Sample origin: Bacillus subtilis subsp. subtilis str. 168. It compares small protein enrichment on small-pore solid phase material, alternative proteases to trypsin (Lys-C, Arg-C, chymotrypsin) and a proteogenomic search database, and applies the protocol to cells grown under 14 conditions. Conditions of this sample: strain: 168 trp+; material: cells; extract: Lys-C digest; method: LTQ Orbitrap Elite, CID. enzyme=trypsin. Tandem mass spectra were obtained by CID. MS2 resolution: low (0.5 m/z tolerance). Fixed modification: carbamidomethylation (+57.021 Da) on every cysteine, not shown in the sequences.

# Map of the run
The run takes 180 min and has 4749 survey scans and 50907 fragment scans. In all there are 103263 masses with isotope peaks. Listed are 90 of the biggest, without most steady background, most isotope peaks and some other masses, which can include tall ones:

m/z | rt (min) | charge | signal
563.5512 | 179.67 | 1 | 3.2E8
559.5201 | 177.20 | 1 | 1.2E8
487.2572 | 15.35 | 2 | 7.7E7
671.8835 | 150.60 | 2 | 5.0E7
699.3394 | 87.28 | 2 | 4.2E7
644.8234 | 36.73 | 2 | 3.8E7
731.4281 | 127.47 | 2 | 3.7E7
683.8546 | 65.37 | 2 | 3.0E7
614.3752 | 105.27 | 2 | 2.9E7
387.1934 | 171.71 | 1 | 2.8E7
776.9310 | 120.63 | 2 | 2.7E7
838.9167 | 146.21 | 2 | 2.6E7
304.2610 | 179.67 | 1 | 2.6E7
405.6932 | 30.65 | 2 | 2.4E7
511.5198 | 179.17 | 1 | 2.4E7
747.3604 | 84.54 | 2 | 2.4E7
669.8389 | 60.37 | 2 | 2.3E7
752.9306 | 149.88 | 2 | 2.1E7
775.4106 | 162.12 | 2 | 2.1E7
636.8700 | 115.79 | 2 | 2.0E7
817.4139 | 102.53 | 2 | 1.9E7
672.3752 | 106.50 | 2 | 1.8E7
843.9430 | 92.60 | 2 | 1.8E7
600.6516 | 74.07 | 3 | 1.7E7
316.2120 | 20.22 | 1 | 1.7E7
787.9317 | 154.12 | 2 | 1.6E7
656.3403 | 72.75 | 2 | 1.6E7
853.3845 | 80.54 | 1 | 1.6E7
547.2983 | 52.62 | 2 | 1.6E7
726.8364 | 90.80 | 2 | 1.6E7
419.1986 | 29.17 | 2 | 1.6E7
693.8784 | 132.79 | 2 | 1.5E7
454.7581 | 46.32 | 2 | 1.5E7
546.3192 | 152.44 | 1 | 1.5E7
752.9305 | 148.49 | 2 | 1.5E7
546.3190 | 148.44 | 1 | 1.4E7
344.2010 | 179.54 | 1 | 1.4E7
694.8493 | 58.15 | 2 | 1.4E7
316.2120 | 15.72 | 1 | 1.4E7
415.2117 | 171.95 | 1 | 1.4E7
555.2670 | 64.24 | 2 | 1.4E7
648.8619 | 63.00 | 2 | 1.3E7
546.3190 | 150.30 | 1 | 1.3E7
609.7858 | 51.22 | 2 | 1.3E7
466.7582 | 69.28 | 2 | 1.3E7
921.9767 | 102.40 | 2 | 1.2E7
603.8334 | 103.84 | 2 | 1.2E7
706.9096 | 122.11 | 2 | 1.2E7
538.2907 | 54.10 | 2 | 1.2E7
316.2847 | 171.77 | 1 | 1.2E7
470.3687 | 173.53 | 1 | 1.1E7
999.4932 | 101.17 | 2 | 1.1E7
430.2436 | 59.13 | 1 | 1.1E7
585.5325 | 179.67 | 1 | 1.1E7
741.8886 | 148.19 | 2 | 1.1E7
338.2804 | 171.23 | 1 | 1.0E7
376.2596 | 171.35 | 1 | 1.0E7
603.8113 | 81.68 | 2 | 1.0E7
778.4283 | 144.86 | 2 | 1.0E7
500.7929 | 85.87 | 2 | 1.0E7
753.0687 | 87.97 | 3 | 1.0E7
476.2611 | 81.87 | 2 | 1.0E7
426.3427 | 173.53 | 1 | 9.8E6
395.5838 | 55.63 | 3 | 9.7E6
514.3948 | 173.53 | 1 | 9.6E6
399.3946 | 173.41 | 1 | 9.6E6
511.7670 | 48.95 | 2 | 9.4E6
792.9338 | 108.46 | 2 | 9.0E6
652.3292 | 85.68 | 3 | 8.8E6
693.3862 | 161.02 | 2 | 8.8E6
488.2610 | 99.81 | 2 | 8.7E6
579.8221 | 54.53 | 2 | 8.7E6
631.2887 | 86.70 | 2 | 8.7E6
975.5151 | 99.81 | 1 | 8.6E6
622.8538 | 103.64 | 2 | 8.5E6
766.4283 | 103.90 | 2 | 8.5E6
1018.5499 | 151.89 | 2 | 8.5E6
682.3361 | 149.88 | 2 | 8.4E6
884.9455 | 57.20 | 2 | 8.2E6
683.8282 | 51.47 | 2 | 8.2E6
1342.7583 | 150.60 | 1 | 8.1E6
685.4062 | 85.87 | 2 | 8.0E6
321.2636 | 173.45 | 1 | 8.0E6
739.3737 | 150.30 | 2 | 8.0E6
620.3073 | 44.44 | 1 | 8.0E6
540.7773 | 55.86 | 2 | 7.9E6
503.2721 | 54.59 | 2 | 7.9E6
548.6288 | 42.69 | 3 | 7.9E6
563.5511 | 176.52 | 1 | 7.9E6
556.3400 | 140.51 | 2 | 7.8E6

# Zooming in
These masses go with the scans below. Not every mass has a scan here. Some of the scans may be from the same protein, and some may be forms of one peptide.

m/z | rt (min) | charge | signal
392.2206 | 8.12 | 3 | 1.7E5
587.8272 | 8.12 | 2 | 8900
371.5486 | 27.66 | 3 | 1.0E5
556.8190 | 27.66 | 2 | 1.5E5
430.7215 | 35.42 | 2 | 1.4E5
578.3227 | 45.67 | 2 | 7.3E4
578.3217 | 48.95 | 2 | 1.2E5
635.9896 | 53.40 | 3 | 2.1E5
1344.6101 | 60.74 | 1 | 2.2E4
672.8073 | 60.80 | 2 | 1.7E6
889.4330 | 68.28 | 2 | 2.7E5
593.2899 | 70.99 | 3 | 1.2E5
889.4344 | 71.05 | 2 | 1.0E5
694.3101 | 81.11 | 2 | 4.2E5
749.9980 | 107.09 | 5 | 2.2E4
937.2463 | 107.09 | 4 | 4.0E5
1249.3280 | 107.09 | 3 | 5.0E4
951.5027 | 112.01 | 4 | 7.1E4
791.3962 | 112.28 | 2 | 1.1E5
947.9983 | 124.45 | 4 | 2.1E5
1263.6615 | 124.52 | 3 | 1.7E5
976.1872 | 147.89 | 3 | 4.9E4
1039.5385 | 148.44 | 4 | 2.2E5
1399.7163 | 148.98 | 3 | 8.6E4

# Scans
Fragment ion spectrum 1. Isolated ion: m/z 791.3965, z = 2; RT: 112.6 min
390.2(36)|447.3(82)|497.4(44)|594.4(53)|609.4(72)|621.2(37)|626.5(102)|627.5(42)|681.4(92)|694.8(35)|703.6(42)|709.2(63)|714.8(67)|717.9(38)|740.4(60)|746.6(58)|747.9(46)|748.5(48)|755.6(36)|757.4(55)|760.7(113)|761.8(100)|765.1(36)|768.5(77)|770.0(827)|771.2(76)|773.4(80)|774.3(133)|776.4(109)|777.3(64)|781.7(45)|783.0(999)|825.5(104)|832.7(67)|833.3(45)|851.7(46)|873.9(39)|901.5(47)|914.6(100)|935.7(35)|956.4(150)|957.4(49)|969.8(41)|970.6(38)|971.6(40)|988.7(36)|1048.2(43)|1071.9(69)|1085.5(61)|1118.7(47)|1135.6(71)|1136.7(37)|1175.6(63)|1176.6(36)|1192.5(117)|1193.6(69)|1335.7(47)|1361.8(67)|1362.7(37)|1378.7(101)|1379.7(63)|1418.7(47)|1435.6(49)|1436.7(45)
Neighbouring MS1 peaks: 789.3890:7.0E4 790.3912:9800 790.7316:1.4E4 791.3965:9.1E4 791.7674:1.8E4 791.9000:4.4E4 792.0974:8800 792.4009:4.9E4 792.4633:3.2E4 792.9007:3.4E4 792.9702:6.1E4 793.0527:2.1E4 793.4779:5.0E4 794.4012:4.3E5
Proposed sequence: [Carbamyl]-RLAIEMGSSFGWGK
Est. probability: 80%
Competing matches: nothing close
Ion assignments:
390.2,y3
447.3,y4
497.4,b4
594.4,y5
609.4,b5-NH3
626.5,b5
627.5,b5 isotope
681.4,y6
740.4,b6-NH3
757.4,b6
768.5,y7
825.5,y8
901.5,b8
956.4,y9
957.4,y9 isotope
971.6,b9-NH3
988.7,b9
1085.5,y10
1118.7,b10-NH3
1135.6,b10
1136.7,b10 isotope
1175.6,b11-NH3
1176.6,b11-NH3 isotope
1192.5,b11
1193.6,b11 isotope
1361.8,b12-NH3
1362.7,b12-NH3 isotope
1378.7,b12
1379.7,b12 isotope
1418.7,b13-NH3
1435.6,b13
1436.7,b13 isotope

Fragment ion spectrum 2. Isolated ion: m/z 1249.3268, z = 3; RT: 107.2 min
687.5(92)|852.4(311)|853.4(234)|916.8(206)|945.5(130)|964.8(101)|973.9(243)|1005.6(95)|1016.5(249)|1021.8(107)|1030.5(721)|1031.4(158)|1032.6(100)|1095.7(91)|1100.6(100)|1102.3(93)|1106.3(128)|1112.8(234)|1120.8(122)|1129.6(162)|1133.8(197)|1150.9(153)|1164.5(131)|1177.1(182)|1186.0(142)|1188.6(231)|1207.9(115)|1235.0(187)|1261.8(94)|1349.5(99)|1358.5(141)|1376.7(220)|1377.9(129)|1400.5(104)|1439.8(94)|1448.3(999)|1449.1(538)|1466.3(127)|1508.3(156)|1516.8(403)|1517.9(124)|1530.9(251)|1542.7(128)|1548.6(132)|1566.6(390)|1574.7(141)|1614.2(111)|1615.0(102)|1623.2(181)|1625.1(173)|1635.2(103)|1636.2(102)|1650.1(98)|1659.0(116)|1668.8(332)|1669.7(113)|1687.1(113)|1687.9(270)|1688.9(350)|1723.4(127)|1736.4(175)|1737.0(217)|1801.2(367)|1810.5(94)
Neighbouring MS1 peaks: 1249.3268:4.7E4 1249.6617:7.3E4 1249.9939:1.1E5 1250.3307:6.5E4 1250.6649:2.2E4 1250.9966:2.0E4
Proposed sequence: LAVQSTDHPTALVLTRQNLPTIDQTSEEALAGVEK
Est. probability: 99%
Competing matches: nothing close
Ion assignments:
852.4,b8
916.8,b17++
945.5,y9
964.8,b18-H2O++
973.9,b18++
1030.5,b19++
1100.6,y20++
1129.6,b21++
1133.8,y11
1150.9,y21++
1186.0,b22++
1261.8,y12
1376.7,y13
1377.9,y13 isotope
1516.8,y28++
1687.9,y16
1688.9,y16 isotope
1736.4,b33++

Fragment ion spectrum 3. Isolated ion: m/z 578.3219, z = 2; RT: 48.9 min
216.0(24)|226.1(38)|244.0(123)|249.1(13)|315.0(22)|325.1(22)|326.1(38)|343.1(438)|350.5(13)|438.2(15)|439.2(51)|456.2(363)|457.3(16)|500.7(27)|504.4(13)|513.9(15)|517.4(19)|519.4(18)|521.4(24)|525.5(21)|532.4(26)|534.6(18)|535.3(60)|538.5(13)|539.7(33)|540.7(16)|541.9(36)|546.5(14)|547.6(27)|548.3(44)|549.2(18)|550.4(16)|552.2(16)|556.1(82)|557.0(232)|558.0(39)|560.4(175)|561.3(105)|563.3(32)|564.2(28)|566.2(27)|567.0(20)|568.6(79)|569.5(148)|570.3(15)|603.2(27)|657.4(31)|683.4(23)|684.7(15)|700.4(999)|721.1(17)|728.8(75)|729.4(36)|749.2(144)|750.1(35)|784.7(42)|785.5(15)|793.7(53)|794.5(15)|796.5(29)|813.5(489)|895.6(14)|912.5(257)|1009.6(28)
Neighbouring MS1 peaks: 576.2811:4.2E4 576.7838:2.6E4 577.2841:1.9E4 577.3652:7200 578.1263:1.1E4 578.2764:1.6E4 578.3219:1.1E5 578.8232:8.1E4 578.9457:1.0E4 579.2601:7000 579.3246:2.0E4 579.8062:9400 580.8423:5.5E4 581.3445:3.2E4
Proposed sequence: NEVLPADVK[Carbamyl]K
Est. probability: 90%
Competing matches: nothing close
Ion assignments:
216.0,a2
226.1,b2-H2O
244.0,b2
325.1,b3-H2O
326.1,b3-NH3
343.1,b3
439.2,b4-NH3
456.2,b4
457.3,b4 isotope
521.4,y9++
532.4,y4
535.3,b5-H2O
569.5,precursor-H2O++
603.2,y5
700.4,y6
796.5,y7-NH3
813.5,y7
912.5,y8
1009.6,b9

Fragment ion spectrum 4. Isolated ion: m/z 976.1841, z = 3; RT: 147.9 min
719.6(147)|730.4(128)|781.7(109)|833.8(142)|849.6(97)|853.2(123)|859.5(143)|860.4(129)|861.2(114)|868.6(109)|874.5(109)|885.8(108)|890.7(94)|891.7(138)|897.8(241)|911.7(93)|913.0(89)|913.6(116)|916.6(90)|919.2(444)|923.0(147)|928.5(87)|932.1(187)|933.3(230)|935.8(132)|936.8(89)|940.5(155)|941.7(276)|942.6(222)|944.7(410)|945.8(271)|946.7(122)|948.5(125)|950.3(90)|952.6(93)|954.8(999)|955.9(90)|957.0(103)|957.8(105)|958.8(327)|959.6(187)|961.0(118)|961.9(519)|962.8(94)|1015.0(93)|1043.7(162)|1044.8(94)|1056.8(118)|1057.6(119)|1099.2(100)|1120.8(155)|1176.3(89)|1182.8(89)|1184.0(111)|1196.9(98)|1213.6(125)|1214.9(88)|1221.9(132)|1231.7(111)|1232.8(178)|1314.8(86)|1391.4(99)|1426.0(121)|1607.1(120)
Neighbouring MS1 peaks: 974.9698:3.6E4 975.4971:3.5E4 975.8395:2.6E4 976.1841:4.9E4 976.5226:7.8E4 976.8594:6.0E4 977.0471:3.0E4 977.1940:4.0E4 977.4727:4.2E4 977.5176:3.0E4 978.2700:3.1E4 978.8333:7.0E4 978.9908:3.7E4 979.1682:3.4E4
Proposed sequence: SKN[Deamidated]ETPDALLIASGSEVGLAIEAQAELAK
Est. probability: 35%
Competing matches: SKNETPDALLIASGSEVGLAIEAQAELAK as its M+1 isotope [15%]
Deamidation and a 13C precursor both add about 1 Da.
Ion assignments for the first candidate:
730.4,y7
859.5,y8
1043.7,y10
1044.8,y10 isotope
1099.2,b22++
1184.0,y24++
1213.6,y12

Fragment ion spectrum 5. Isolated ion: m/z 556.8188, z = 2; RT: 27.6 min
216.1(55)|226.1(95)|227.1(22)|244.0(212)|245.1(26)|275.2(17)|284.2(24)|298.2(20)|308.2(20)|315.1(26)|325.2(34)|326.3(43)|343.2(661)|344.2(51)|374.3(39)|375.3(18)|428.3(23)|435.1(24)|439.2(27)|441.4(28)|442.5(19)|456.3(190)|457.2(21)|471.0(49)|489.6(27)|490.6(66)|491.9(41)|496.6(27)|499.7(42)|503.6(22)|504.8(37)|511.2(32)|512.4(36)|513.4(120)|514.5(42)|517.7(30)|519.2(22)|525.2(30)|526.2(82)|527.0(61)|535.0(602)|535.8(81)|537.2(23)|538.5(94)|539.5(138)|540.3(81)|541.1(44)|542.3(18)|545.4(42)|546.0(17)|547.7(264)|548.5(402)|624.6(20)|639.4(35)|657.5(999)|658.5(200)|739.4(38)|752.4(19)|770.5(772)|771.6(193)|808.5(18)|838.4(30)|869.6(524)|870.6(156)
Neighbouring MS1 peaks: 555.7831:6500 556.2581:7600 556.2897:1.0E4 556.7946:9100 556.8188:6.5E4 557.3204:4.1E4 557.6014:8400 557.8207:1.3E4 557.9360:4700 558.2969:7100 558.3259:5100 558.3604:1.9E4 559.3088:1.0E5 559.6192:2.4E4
Relative to scan 3, the neutral mass is about 43.01 Da lighter. The peaks in common include that scan's b2, b3 and b4. Moved by the same mass: that scan's y6 to 657.5, y7 to 770.5, y8 to 869.6.
Proposed sequence: NEVLPADVKK
Est. probability: 99%
Competing matches: nothing close
Ion assignments:
216.1,a2
226.1,b2-H2O
244.0,b2
275.2,y2
315.1,a3
325.2,b3-H2O
326.3,b3-NH3
343.2,b3
374.3,y3
428.3,a4
439.2,b4-NH3
456.3,b4
457.2,b4 isotope
547.7,precursor-H2O++
639.4,y6-H2O
657.5,y6
658.5,y6 isotope
739.4,b7
770.5,y7
771.6,y7 isotope
838.4,b8
869.6,y8
870.6,y8 isotope

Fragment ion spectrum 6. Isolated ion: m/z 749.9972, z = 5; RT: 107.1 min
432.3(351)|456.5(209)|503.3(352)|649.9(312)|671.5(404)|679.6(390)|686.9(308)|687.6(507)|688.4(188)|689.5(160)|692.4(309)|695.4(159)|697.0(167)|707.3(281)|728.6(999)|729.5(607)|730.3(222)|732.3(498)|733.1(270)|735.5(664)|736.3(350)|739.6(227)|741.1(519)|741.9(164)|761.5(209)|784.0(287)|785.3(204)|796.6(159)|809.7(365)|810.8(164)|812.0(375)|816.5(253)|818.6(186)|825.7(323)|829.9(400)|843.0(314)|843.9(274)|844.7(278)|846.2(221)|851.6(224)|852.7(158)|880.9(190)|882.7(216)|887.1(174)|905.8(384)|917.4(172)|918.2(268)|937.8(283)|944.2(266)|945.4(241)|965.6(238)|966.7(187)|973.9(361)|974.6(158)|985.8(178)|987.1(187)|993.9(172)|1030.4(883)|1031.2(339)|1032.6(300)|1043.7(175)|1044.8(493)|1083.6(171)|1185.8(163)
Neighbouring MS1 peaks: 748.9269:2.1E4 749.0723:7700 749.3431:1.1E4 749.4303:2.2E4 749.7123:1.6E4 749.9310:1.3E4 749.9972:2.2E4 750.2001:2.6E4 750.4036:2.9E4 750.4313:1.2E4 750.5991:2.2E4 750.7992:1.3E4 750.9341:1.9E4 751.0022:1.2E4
The same neutral mass as scan 2, at another charge and at about the same time. Recurring here: that scan's b18++, b19++ and b22++.
Proposed sequence: LAVQSTDHPTALVLTRQNLPTIDQTSEEALAGVEK
Est. probability: 90%
Competing matches: nothing close
Ion assignments:
432.3,y4
503.3,y5
687.6,y7
816.5,y8
844.7,y16++
905.8,b25+++
973.9,b18++
1030.4,b19++
1032.6,y10
1083.6,y30+++
1185.8,b22++

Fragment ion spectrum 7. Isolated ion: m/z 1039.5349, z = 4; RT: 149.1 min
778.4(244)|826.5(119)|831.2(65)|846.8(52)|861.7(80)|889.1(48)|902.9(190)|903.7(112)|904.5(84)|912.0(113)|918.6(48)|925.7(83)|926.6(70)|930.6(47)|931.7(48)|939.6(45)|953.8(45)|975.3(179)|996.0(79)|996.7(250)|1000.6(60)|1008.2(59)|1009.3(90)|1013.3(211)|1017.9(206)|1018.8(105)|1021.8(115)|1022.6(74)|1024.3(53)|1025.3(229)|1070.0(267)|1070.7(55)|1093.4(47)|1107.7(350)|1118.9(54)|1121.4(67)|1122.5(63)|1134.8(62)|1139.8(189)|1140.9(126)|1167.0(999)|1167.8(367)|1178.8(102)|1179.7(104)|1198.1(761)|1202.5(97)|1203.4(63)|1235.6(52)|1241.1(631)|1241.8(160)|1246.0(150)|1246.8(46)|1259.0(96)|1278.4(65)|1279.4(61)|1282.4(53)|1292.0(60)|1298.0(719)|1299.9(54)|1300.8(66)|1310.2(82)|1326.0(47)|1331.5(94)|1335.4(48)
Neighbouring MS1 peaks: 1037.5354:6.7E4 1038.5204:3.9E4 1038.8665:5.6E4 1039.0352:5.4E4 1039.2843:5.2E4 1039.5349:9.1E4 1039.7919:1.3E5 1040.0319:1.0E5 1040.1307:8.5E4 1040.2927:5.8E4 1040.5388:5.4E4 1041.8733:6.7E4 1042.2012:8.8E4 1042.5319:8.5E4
Proposed sequence: YTGLEGDVLGIDRFGASAPGETIIN[Deamidated]EYGFSVPNVVNRVK
Est. probability: 30%
Competing matches: YTGLEGDVLGIDRFGASAPGETIINEYGFSVPNVVN[Deamidated]RVK [20%]; YTGLEGDVLGIDRFGASAPGETIINEYGFSVPN[Deamidated]VVNRVK [20%]; YTGLEGDVLGIDRFGASAPGETIINEYGFSVPNVVNRVK as its M+1 isotope [15%]
Ion assignments for the first candidate:
912.0,b18++
925.7,y8
975.3,y17++ or y27+++
1107.7,y31+++
1167.0,y21++
1198.1,y34+++
1241.1,y35+++
1246.0,y23++
1298.0,y37+++
1310.2,y25++

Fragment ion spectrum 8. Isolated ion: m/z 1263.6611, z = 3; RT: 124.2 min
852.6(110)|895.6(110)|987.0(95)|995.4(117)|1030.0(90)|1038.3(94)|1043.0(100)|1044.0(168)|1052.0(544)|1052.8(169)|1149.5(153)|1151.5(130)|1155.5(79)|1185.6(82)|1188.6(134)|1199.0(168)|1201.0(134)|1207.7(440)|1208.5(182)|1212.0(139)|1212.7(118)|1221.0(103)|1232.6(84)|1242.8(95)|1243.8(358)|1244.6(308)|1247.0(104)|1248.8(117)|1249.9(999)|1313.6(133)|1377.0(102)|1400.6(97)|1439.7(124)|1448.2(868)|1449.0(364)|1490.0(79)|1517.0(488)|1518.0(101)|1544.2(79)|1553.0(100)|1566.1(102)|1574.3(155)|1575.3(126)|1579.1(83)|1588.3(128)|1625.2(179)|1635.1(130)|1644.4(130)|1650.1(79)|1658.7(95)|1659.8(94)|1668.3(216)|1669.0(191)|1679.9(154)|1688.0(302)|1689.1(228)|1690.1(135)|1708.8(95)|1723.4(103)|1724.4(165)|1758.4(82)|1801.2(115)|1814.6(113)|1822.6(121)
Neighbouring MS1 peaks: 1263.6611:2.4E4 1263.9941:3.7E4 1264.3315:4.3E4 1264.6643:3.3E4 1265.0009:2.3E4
Proposed sequence: unknown

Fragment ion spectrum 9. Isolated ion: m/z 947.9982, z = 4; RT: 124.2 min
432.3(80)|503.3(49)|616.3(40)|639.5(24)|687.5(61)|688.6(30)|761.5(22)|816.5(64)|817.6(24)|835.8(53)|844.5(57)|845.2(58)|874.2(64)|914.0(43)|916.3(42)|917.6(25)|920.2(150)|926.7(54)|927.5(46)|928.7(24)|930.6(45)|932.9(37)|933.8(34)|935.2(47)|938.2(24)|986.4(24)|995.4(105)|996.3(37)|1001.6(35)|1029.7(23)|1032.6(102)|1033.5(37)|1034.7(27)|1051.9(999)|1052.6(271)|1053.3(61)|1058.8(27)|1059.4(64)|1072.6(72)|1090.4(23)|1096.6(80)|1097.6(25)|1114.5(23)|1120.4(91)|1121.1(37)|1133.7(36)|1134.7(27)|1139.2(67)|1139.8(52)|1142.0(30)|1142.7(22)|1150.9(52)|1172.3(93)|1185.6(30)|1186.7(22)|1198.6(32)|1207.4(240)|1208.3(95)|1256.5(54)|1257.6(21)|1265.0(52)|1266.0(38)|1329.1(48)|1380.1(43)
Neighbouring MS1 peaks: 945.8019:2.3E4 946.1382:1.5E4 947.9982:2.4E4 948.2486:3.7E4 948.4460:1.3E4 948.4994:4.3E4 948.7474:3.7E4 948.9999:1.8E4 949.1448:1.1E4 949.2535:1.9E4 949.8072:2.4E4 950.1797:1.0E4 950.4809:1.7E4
Proposed sequence: no reliable match

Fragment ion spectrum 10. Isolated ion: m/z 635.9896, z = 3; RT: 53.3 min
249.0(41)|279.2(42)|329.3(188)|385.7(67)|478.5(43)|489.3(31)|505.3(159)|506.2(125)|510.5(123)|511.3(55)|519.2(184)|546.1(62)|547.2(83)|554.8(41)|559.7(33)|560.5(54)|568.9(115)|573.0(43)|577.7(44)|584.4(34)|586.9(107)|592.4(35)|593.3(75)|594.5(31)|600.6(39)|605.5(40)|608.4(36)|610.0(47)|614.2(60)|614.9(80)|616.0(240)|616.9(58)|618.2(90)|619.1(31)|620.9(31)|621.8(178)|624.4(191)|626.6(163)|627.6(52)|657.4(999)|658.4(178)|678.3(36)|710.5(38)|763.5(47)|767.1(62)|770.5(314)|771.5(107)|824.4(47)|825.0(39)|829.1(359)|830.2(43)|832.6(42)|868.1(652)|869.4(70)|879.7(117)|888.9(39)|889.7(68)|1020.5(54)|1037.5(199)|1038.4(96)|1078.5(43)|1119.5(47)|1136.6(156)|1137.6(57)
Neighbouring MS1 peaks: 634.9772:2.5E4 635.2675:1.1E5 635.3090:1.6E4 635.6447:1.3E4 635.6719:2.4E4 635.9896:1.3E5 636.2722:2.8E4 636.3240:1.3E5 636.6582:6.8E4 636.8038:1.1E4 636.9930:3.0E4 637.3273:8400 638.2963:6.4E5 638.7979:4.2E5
Against scan 5, the neutral mass is about 793.32 Da heavier. Recurring here: that scan's y6, y7 and y8. Moved by the same mass: that scan's b2 to 1037.5 (b8 here), b3 to 1136.6 (b9 here).
Proposed sequence: [Carbamyl]-QSDEYKNEVLPADVKK
Est. probability: 85%
Competing matches: nothing close
Ion assignments:
329.3,y6++
489.3,y4
510.5,b8-H2O++
519.2,b8++
568.9,b9++
620.9,y11++
657.4,y6
658.4,y6 isotope
770.5,y7
771.5,y7 isotope
824.4,y14++
868.1,y15++
869.4,y8
1037.5,b8
1038.4,b8 isotope
1136.6,b9
1137.6,b9 isotope

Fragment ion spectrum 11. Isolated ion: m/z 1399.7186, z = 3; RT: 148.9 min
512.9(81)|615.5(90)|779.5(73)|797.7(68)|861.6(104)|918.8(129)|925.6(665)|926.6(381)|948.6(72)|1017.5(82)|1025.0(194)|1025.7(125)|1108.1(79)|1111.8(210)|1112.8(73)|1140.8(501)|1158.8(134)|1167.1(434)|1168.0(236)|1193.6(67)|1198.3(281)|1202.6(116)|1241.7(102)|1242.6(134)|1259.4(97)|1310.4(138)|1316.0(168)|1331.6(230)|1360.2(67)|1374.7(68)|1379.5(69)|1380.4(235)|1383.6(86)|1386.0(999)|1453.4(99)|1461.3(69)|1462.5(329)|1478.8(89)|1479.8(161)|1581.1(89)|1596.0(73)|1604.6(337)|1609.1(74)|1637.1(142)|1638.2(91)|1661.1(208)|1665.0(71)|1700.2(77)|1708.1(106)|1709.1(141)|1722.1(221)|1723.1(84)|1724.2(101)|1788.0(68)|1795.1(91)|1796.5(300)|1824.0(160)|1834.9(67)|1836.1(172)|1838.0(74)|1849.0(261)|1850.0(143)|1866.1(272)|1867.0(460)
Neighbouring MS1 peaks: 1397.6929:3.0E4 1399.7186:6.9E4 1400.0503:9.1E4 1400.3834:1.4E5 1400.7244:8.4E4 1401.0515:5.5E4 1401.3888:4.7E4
Proposed sequence: [Carbamyl]-YTGLEGDVLGIDRFGASAPGETIINEYGFSVPNVVNRVK
Est. probability: 30%
Competing matches: nothing close
Ion assignments:
615.5,y5
779.5,b7
925.6,y8
926.6,y8 isotope
1025.0,y9
1111.8,y10
1112.8,y10 isotope
1167.1,y21++
1316.0,y12
1383.6,y26++
1478.8,y13
1609.1,a15
1637.1,b15 or b31++
1708.1,b16
1722.1,y15
1723.1,y15 isotope
1795.1,b17
1838.0,a18
1849.0,b18-NH3
1850.0,b18-NH3 isotope
1866.1,b18

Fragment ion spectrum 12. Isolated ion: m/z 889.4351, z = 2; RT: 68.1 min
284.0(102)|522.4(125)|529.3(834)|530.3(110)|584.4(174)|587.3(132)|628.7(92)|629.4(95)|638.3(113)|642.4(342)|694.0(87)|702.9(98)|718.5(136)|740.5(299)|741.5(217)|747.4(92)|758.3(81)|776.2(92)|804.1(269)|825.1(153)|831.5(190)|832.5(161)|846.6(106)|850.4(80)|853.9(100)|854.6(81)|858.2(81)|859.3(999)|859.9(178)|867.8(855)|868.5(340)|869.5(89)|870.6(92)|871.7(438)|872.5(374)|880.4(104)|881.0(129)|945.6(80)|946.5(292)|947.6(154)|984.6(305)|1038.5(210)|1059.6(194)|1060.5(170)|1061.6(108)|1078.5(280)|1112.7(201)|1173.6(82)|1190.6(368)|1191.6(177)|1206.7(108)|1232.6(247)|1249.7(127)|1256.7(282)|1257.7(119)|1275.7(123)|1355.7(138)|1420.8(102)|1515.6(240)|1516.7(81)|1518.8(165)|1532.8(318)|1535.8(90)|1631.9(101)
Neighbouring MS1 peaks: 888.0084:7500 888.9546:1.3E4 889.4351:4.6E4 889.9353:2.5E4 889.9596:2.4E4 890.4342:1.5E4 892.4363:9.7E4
Against scan 10, the neutral mass is about 128.09 Da lighter. Shifted by that mass, divided by the ion's charge: scan 10's y6 to 529.3 (y5 here), y7 to 642.4 (y6 here), y8 to 741.5 (y7 here), y15++ to 804.1 (y14++ here).
Proposed sequence: [Carbamyl]-QSDEYKNEVLPADVK
Est. probability: 85%
Competing matches: nothing close
Ion assignments:
529.3,y5
530.3,y5 isotope
638.3,a5
642.4,y6
702.9,y12++
741.5,y7
804.1,y14++
870.6,y8
984.6,y9
1112.7,y10
1232.6,b10-NH3
1249.7,b10
1275.7,y11
1532.8,b13
1631.9,b14

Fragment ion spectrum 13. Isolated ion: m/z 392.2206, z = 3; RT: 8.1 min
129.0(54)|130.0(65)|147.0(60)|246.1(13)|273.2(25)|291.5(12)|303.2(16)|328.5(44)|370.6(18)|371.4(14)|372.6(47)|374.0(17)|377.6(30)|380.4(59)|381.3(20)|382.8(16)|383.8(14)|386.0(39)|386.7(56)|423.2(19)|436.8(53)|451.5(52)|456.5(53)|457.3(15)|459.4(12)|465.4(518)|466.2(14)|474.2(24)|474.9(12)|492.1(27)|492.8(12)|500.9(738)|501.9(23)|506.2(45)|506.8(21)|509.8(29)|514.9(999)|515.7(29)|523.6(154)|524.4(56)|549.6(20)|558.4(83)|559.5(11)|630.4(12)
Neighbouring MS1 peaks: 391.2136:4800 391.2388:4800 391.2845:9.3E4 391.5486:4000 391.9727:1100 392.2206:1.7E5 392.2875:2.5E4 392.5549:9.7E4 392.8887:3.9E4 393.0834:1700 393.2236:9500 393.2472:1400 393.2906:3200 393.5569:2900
Proposed sequence: EDETRLKGVK
Est. probability: 99%
Competing matches: nothing close
Ion assignments:
147.0,y1
372.6,b6++
436.8,b7++
465.4,b8++
514.9,b9++
523.6,y9++

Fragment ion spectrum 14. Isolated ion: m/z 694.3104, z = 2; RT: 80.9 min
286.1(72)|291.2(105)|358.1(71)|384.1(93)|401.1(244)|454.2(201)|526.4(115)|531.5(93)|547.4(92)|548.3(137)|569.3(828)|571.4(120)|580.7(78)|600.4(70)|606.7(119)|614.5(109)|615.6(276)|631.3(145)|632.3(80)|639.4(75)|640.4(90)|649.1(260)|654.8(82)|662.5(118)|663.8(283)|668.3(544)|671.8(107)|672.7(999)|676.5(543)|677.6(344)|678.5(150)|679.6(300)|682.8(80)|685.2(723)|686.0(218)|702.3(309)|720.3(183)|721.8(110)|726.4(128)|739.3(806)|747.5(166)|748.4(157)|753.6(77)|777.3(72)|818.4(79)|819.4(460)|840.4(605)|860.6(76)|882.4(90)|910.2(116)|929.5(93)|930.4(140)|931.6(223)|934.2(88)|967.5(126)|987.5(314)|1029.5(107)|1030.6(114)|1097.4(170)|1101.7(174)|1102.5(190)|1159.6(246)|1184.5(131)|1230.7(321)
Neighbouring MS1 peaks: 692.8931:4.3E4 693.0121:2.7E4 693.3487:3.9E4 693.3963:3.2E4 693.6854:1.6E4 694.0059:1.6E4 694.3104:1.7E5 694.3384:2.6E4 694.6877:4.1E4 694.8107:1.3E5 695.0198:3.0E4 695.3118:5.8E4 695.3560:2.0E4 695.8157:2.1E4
Proposed sequence: [Carbamyl]-NAGDFTAVDYSGK
Est. probability: 90%
Competing matches: nothing close
Ion assignments:
286.1,b3
291.2,y3
384.1,b4-NH3
401.1,b4
454.2,y4
548.3,b5
569.3,y5
631.3,b6-H2O
649.1,b6
668.3,y6
685.2,precursor-H2O++
702.3,b7-H2O
720.3,b7
739.3,y7
819.4,b8
840.4,y8
987.5,y9
1097.4,b10
1102.5,y10
1159.6,y11
1184.5,b11
1230.7,y12

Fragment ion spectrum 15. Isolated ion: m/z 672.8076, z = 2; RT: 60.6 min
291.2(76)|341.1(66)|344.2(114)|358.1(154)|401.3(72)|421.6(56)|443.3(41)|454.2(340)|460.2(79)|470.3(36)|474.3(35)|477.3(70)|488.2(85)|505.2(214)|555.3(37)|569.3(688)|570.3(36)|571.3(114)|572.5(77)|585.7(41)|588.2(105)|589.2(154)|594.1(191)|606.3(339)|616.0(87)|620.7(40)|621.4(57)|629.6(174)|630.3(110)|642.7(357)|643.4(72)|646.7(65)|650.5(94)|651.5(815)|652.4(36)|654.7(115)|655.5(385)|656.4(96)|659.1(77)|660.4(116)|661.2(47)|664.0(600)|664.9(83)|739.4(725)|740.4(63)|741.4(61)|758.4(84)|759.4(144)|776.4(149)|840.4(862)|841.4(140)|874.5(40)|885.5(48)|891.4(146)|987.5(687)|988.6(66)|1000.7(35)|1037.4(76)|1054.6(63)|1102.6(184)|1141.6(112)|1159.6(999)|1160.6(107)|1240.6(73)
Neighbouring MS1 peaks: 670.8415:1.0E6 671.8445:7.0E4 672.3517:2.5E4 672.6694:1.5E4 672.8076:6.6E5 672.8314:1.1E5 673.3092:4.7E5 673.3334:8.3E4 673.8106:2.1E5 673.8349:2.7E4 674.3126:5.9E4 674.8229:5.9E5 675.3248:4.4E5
Against scan 14, the neutral mass is about 43.01 Da lighter. Recurring here: scan 14's y3, y4, y5, y7, y8, y9, y10 and y11. Moved by the same mass: that scan's b4 to 358.1, b5 to 505.2, b6 to 606.3, b8 to 776.4, b11 to 1141.6.
Proposed sequence: NAGDFTAVDYSGK
Est. probability: 99%
Competing matches: nothing close
Ion assignments:
291.2,y3
341.1,b4-NH3
358.1,b4
454.2,y4
477.3,a5
488.2,b5-NH3
505.2,b5
569.3,y5
570.3,y5 isotope
571.3,y11-H2O++
588.2,b6-H2O
589.2,b6-NH3
606.3,b6
616.0,y12++
664.0,precursor-H2O++
739.4,y7
740.4,y7 isotope
758.4,b8-H2O
759.4,b8-NH3
776.4,b8
840.4,y8
841.4,y8 isotope
874.5,b9-NH3
891.4,b9
987.5,y9
988.6,y9 isotope
1037.4,b10-NH3
1102.6,y10
1141.6,b11
1159.6,y11
1160.6,y11 isotope

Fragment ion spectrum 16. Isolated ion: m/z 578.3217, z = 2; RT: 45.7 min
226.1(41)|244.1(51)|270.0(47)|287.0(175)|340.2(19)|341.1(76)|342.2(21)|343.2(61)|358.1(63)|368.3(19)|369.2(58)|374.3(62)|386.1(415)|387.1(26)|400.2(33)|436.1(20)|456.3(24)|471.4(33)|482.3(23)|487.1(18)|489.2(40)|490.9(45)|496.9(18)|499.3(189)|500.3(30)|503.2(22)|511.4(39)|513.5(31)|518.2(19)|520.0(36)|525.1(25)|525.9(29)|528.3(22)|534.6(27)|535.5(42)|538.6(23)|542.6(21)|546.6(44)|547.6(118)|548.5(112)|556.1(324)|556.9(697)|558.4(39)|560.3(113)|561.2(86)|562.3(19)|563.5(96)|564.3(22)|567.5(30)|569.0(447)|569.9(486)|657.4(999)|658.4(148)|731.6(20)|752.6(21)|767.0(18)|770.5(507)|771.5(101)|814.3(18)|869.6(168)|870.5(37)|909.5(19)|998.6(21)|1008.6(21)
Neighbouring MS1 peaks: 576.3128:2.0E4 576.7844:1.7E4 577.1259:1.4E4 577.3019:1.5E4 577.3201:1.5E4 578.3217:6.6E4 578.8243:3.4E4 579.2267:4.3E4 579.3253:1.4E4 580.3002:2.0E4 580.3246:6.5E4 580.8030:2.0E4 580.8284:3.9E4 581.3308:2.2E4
Relative to scan 5, this peptide measures about 43.01 Da heavier. The peaks in common include that scan's y3, y6, y7 and y8. Moved by the same mass: scan 5's b2 to 287.0, b3 to 386.1, b4 to 499.3.
Proposed sequence: [Carbamyl]-NEVLPADVKK
Est. probability: 75%
Competing matches: nothing close
Ion assignments:
270.0,b2-NH3
287.0,b2
358.1,a3
369.2,b3-NH3
374.3,y3
386.1,b3
387.1,b3 isotope
482.3,b4-NH3
489.2,y4
499.3,b4
500.3,b4 isotope
560.3,y5
569.0,precursor-H2O++
657.4,y6
658.4,y6 isotope
770.5,y7
771.5,y7 isotope
869.6,y8
870.5,y8 isotope
998.6,y9

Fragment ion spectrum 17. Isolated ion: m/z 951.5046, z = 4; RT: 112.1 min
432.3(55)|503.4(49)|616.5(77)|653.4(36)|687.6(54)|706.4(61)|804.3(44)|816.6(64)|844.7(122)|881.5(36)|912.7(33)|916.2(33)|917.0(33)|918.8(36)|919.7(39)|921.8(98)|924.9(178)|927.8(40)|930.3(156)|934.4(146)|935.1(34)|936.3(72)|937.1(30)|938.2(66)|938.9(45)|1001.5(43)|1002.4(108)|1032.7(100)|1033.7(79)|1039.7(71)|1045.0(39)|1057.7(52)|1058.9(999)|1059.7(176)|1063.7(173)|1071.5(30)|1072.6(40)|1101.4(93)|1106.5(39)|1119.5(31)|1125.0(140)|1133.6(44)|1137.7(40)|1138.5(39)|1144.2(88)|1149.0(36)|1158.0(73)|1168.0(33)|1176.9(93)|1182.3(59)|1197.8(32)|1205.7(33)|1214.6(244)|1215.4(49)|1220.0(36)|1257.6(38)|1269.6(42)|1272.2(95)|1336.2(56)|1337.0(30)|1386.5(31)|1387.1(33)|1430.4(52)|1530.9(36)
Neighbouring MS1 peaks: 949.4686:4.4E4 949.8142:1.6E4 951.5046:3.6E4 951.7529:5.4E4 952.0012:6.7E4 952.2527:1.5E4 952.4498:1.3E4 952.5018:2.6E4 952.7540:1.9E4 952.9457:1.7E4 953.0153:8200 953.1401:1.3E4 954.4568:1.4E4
Proposed sequence: no confident match

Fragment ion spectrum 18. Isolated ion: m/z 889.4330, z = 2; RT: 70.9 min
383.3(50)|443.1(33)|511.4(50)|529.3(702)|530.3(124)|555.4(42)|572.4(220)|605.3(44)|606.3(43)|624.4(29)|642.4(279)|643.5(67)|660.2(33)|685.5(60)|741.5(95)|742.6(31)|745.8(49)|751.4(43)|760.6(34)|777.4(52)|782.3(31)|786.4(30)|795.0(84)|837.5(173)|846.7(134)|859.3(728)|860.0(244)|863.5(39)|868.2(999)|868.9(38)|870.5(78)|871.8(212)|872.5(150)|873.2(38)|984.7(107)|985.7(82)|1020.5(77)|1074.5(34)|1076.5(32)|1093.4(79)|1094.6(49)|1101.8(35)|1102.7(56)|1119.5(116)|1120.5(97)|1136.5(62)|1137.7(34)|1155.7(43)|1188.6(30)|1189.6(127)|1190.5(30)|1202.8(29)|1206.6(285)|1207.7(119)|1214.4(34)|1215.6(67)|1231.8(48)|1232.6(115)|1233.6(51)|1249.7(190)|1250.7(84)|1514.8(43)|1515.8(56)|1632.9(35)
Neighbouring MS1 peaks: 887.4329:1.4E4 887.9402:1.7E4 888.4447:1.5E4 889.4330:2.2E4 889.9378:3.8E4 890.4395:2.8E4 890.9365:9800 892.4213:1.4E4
The same precursor as scan 12, but 3 min later. A modification may sit on another residue here, which would move the fragments between the two sites. Recurring here: scan 12's b10, y5, y6, y7, y8 and y9.
Proposed sequence: QSDEYK[Carbamyl]NEVLPADVK
Est. probability: 90%
Competing matches: nothing close
Ion assignments:
443.1,b4-NH3
511.4,y5-H2O
529.3,y5
530.3,y5 isotope
605.3,b5-H2O
624.4,y6-H2O
642.4,y6
643.5,y6 isotope
660.2,y11++
741.5,y7
742.6,y7 isotope
777.4,b6-NH3
870.5,y8
984.7,y9
985.7,y9 isotope
1020.5,b8-NH3
1119.5,b9-NH3
1120.5,b9-NH3 isotope
1136.5,b9
1155.7,y10
1231.8,b10-H2O
1232.6,b10-NH3
1233.6,b10-NH3 isotope
1249.7,b10
1250.7,b10 isotope
1514.8,b13-H2O
1515.8,b13-NH3
1632.9,y14-NH3

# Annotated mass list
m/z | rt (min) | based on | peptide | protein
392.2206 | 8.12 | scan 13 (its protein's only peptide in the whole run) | EDETRLKGVK | ysfB (rests on one peptide)
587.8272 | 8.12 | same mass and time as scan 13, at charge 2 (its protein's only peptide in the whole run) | EDETRLKGVK | ysfB (rests on one peptide)
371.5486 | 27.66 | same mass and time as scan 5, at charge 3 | NEVLPADVKK | tkt
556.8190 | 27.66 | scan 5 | NEVLPADVKK | tkt
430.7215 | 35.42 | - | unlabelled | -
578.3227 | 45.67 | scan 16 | [Carbamyl]-NEVLPADVKK (uncertain) | tkt, if the peptide is right
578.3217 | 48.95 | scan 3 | NEVLPADVK[Carbamyl]K | tkt
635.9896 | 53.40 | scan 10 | [Carbamyl]-QSDEYKNEVLPADVKK | tkt
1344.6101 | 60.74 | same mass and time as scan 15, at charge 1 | NAGDFTAVDYSGK | tkt
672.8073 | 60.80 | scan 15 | NAGDFTAVDYSGK | tkt
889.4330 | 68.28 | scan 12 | [Carbamyl]-QSDEYKNEVLPADVK | tkt
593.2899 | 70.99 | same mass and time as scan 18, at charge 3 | QSDEYK[Carbamyl]NEVLPADVK | tkt
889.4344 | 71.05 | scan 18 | QSDEYK[Carbamyl]NEVLPADVK | tkt
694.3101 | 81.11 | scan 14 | [Carbamyl]-NAGDFTAVDYSGK | tkt
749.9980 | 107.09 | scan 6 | LAVQSTDHPTALVLTRQNLPTIDQTSEEALAGVEK | tkt
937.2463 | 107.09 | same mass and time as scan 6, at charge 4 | LAVQSTDHPTALVLTRQNLPTIDQTSEEALAGVEK | tkt
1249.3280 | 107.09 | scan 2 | LAVQSTDHPTALVLTRQNLPTIDQTSEEALAGVEK | tkt
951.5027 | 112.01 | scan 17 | unlabelled | -
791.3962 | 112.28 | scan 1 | [Carbamyl]-RLAIEMGSSFGWGK (uncertain) | tkt, if the peptide is right
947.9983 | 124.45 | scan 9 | unlabelled | -
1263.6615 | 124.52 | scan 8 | unlabelled | -
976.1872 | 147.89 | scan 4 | SKN[Deamidated]ETPDALLIASGSEVGLAIEAQAELAK (only a guess) | tkt, if the peptide is right
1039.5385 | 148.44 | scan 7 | YTGLEGDVLGIDRFGASAPGETIIN[Deamidated]EYGFSVPNVVNRVK (modification uncertain) | tkt
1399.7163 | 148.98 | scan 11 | [Carbamyl]-YTGLEGDVLGIDRFGASAPGETIINEYGFSVPNVVNRVK (only a guess) | tkt, if the peptide is right

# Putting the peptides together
- Scans 2, 3, 5, 6, 7, 10, 12, 14, 15 and 18: 6 peptides of Transketolase (tkt, P45694). These scans cover residues 391-403, 505-539, 594-609 and 624-662 of its 667 residues. Scans 1, 4, 11 and 16 may belong here too.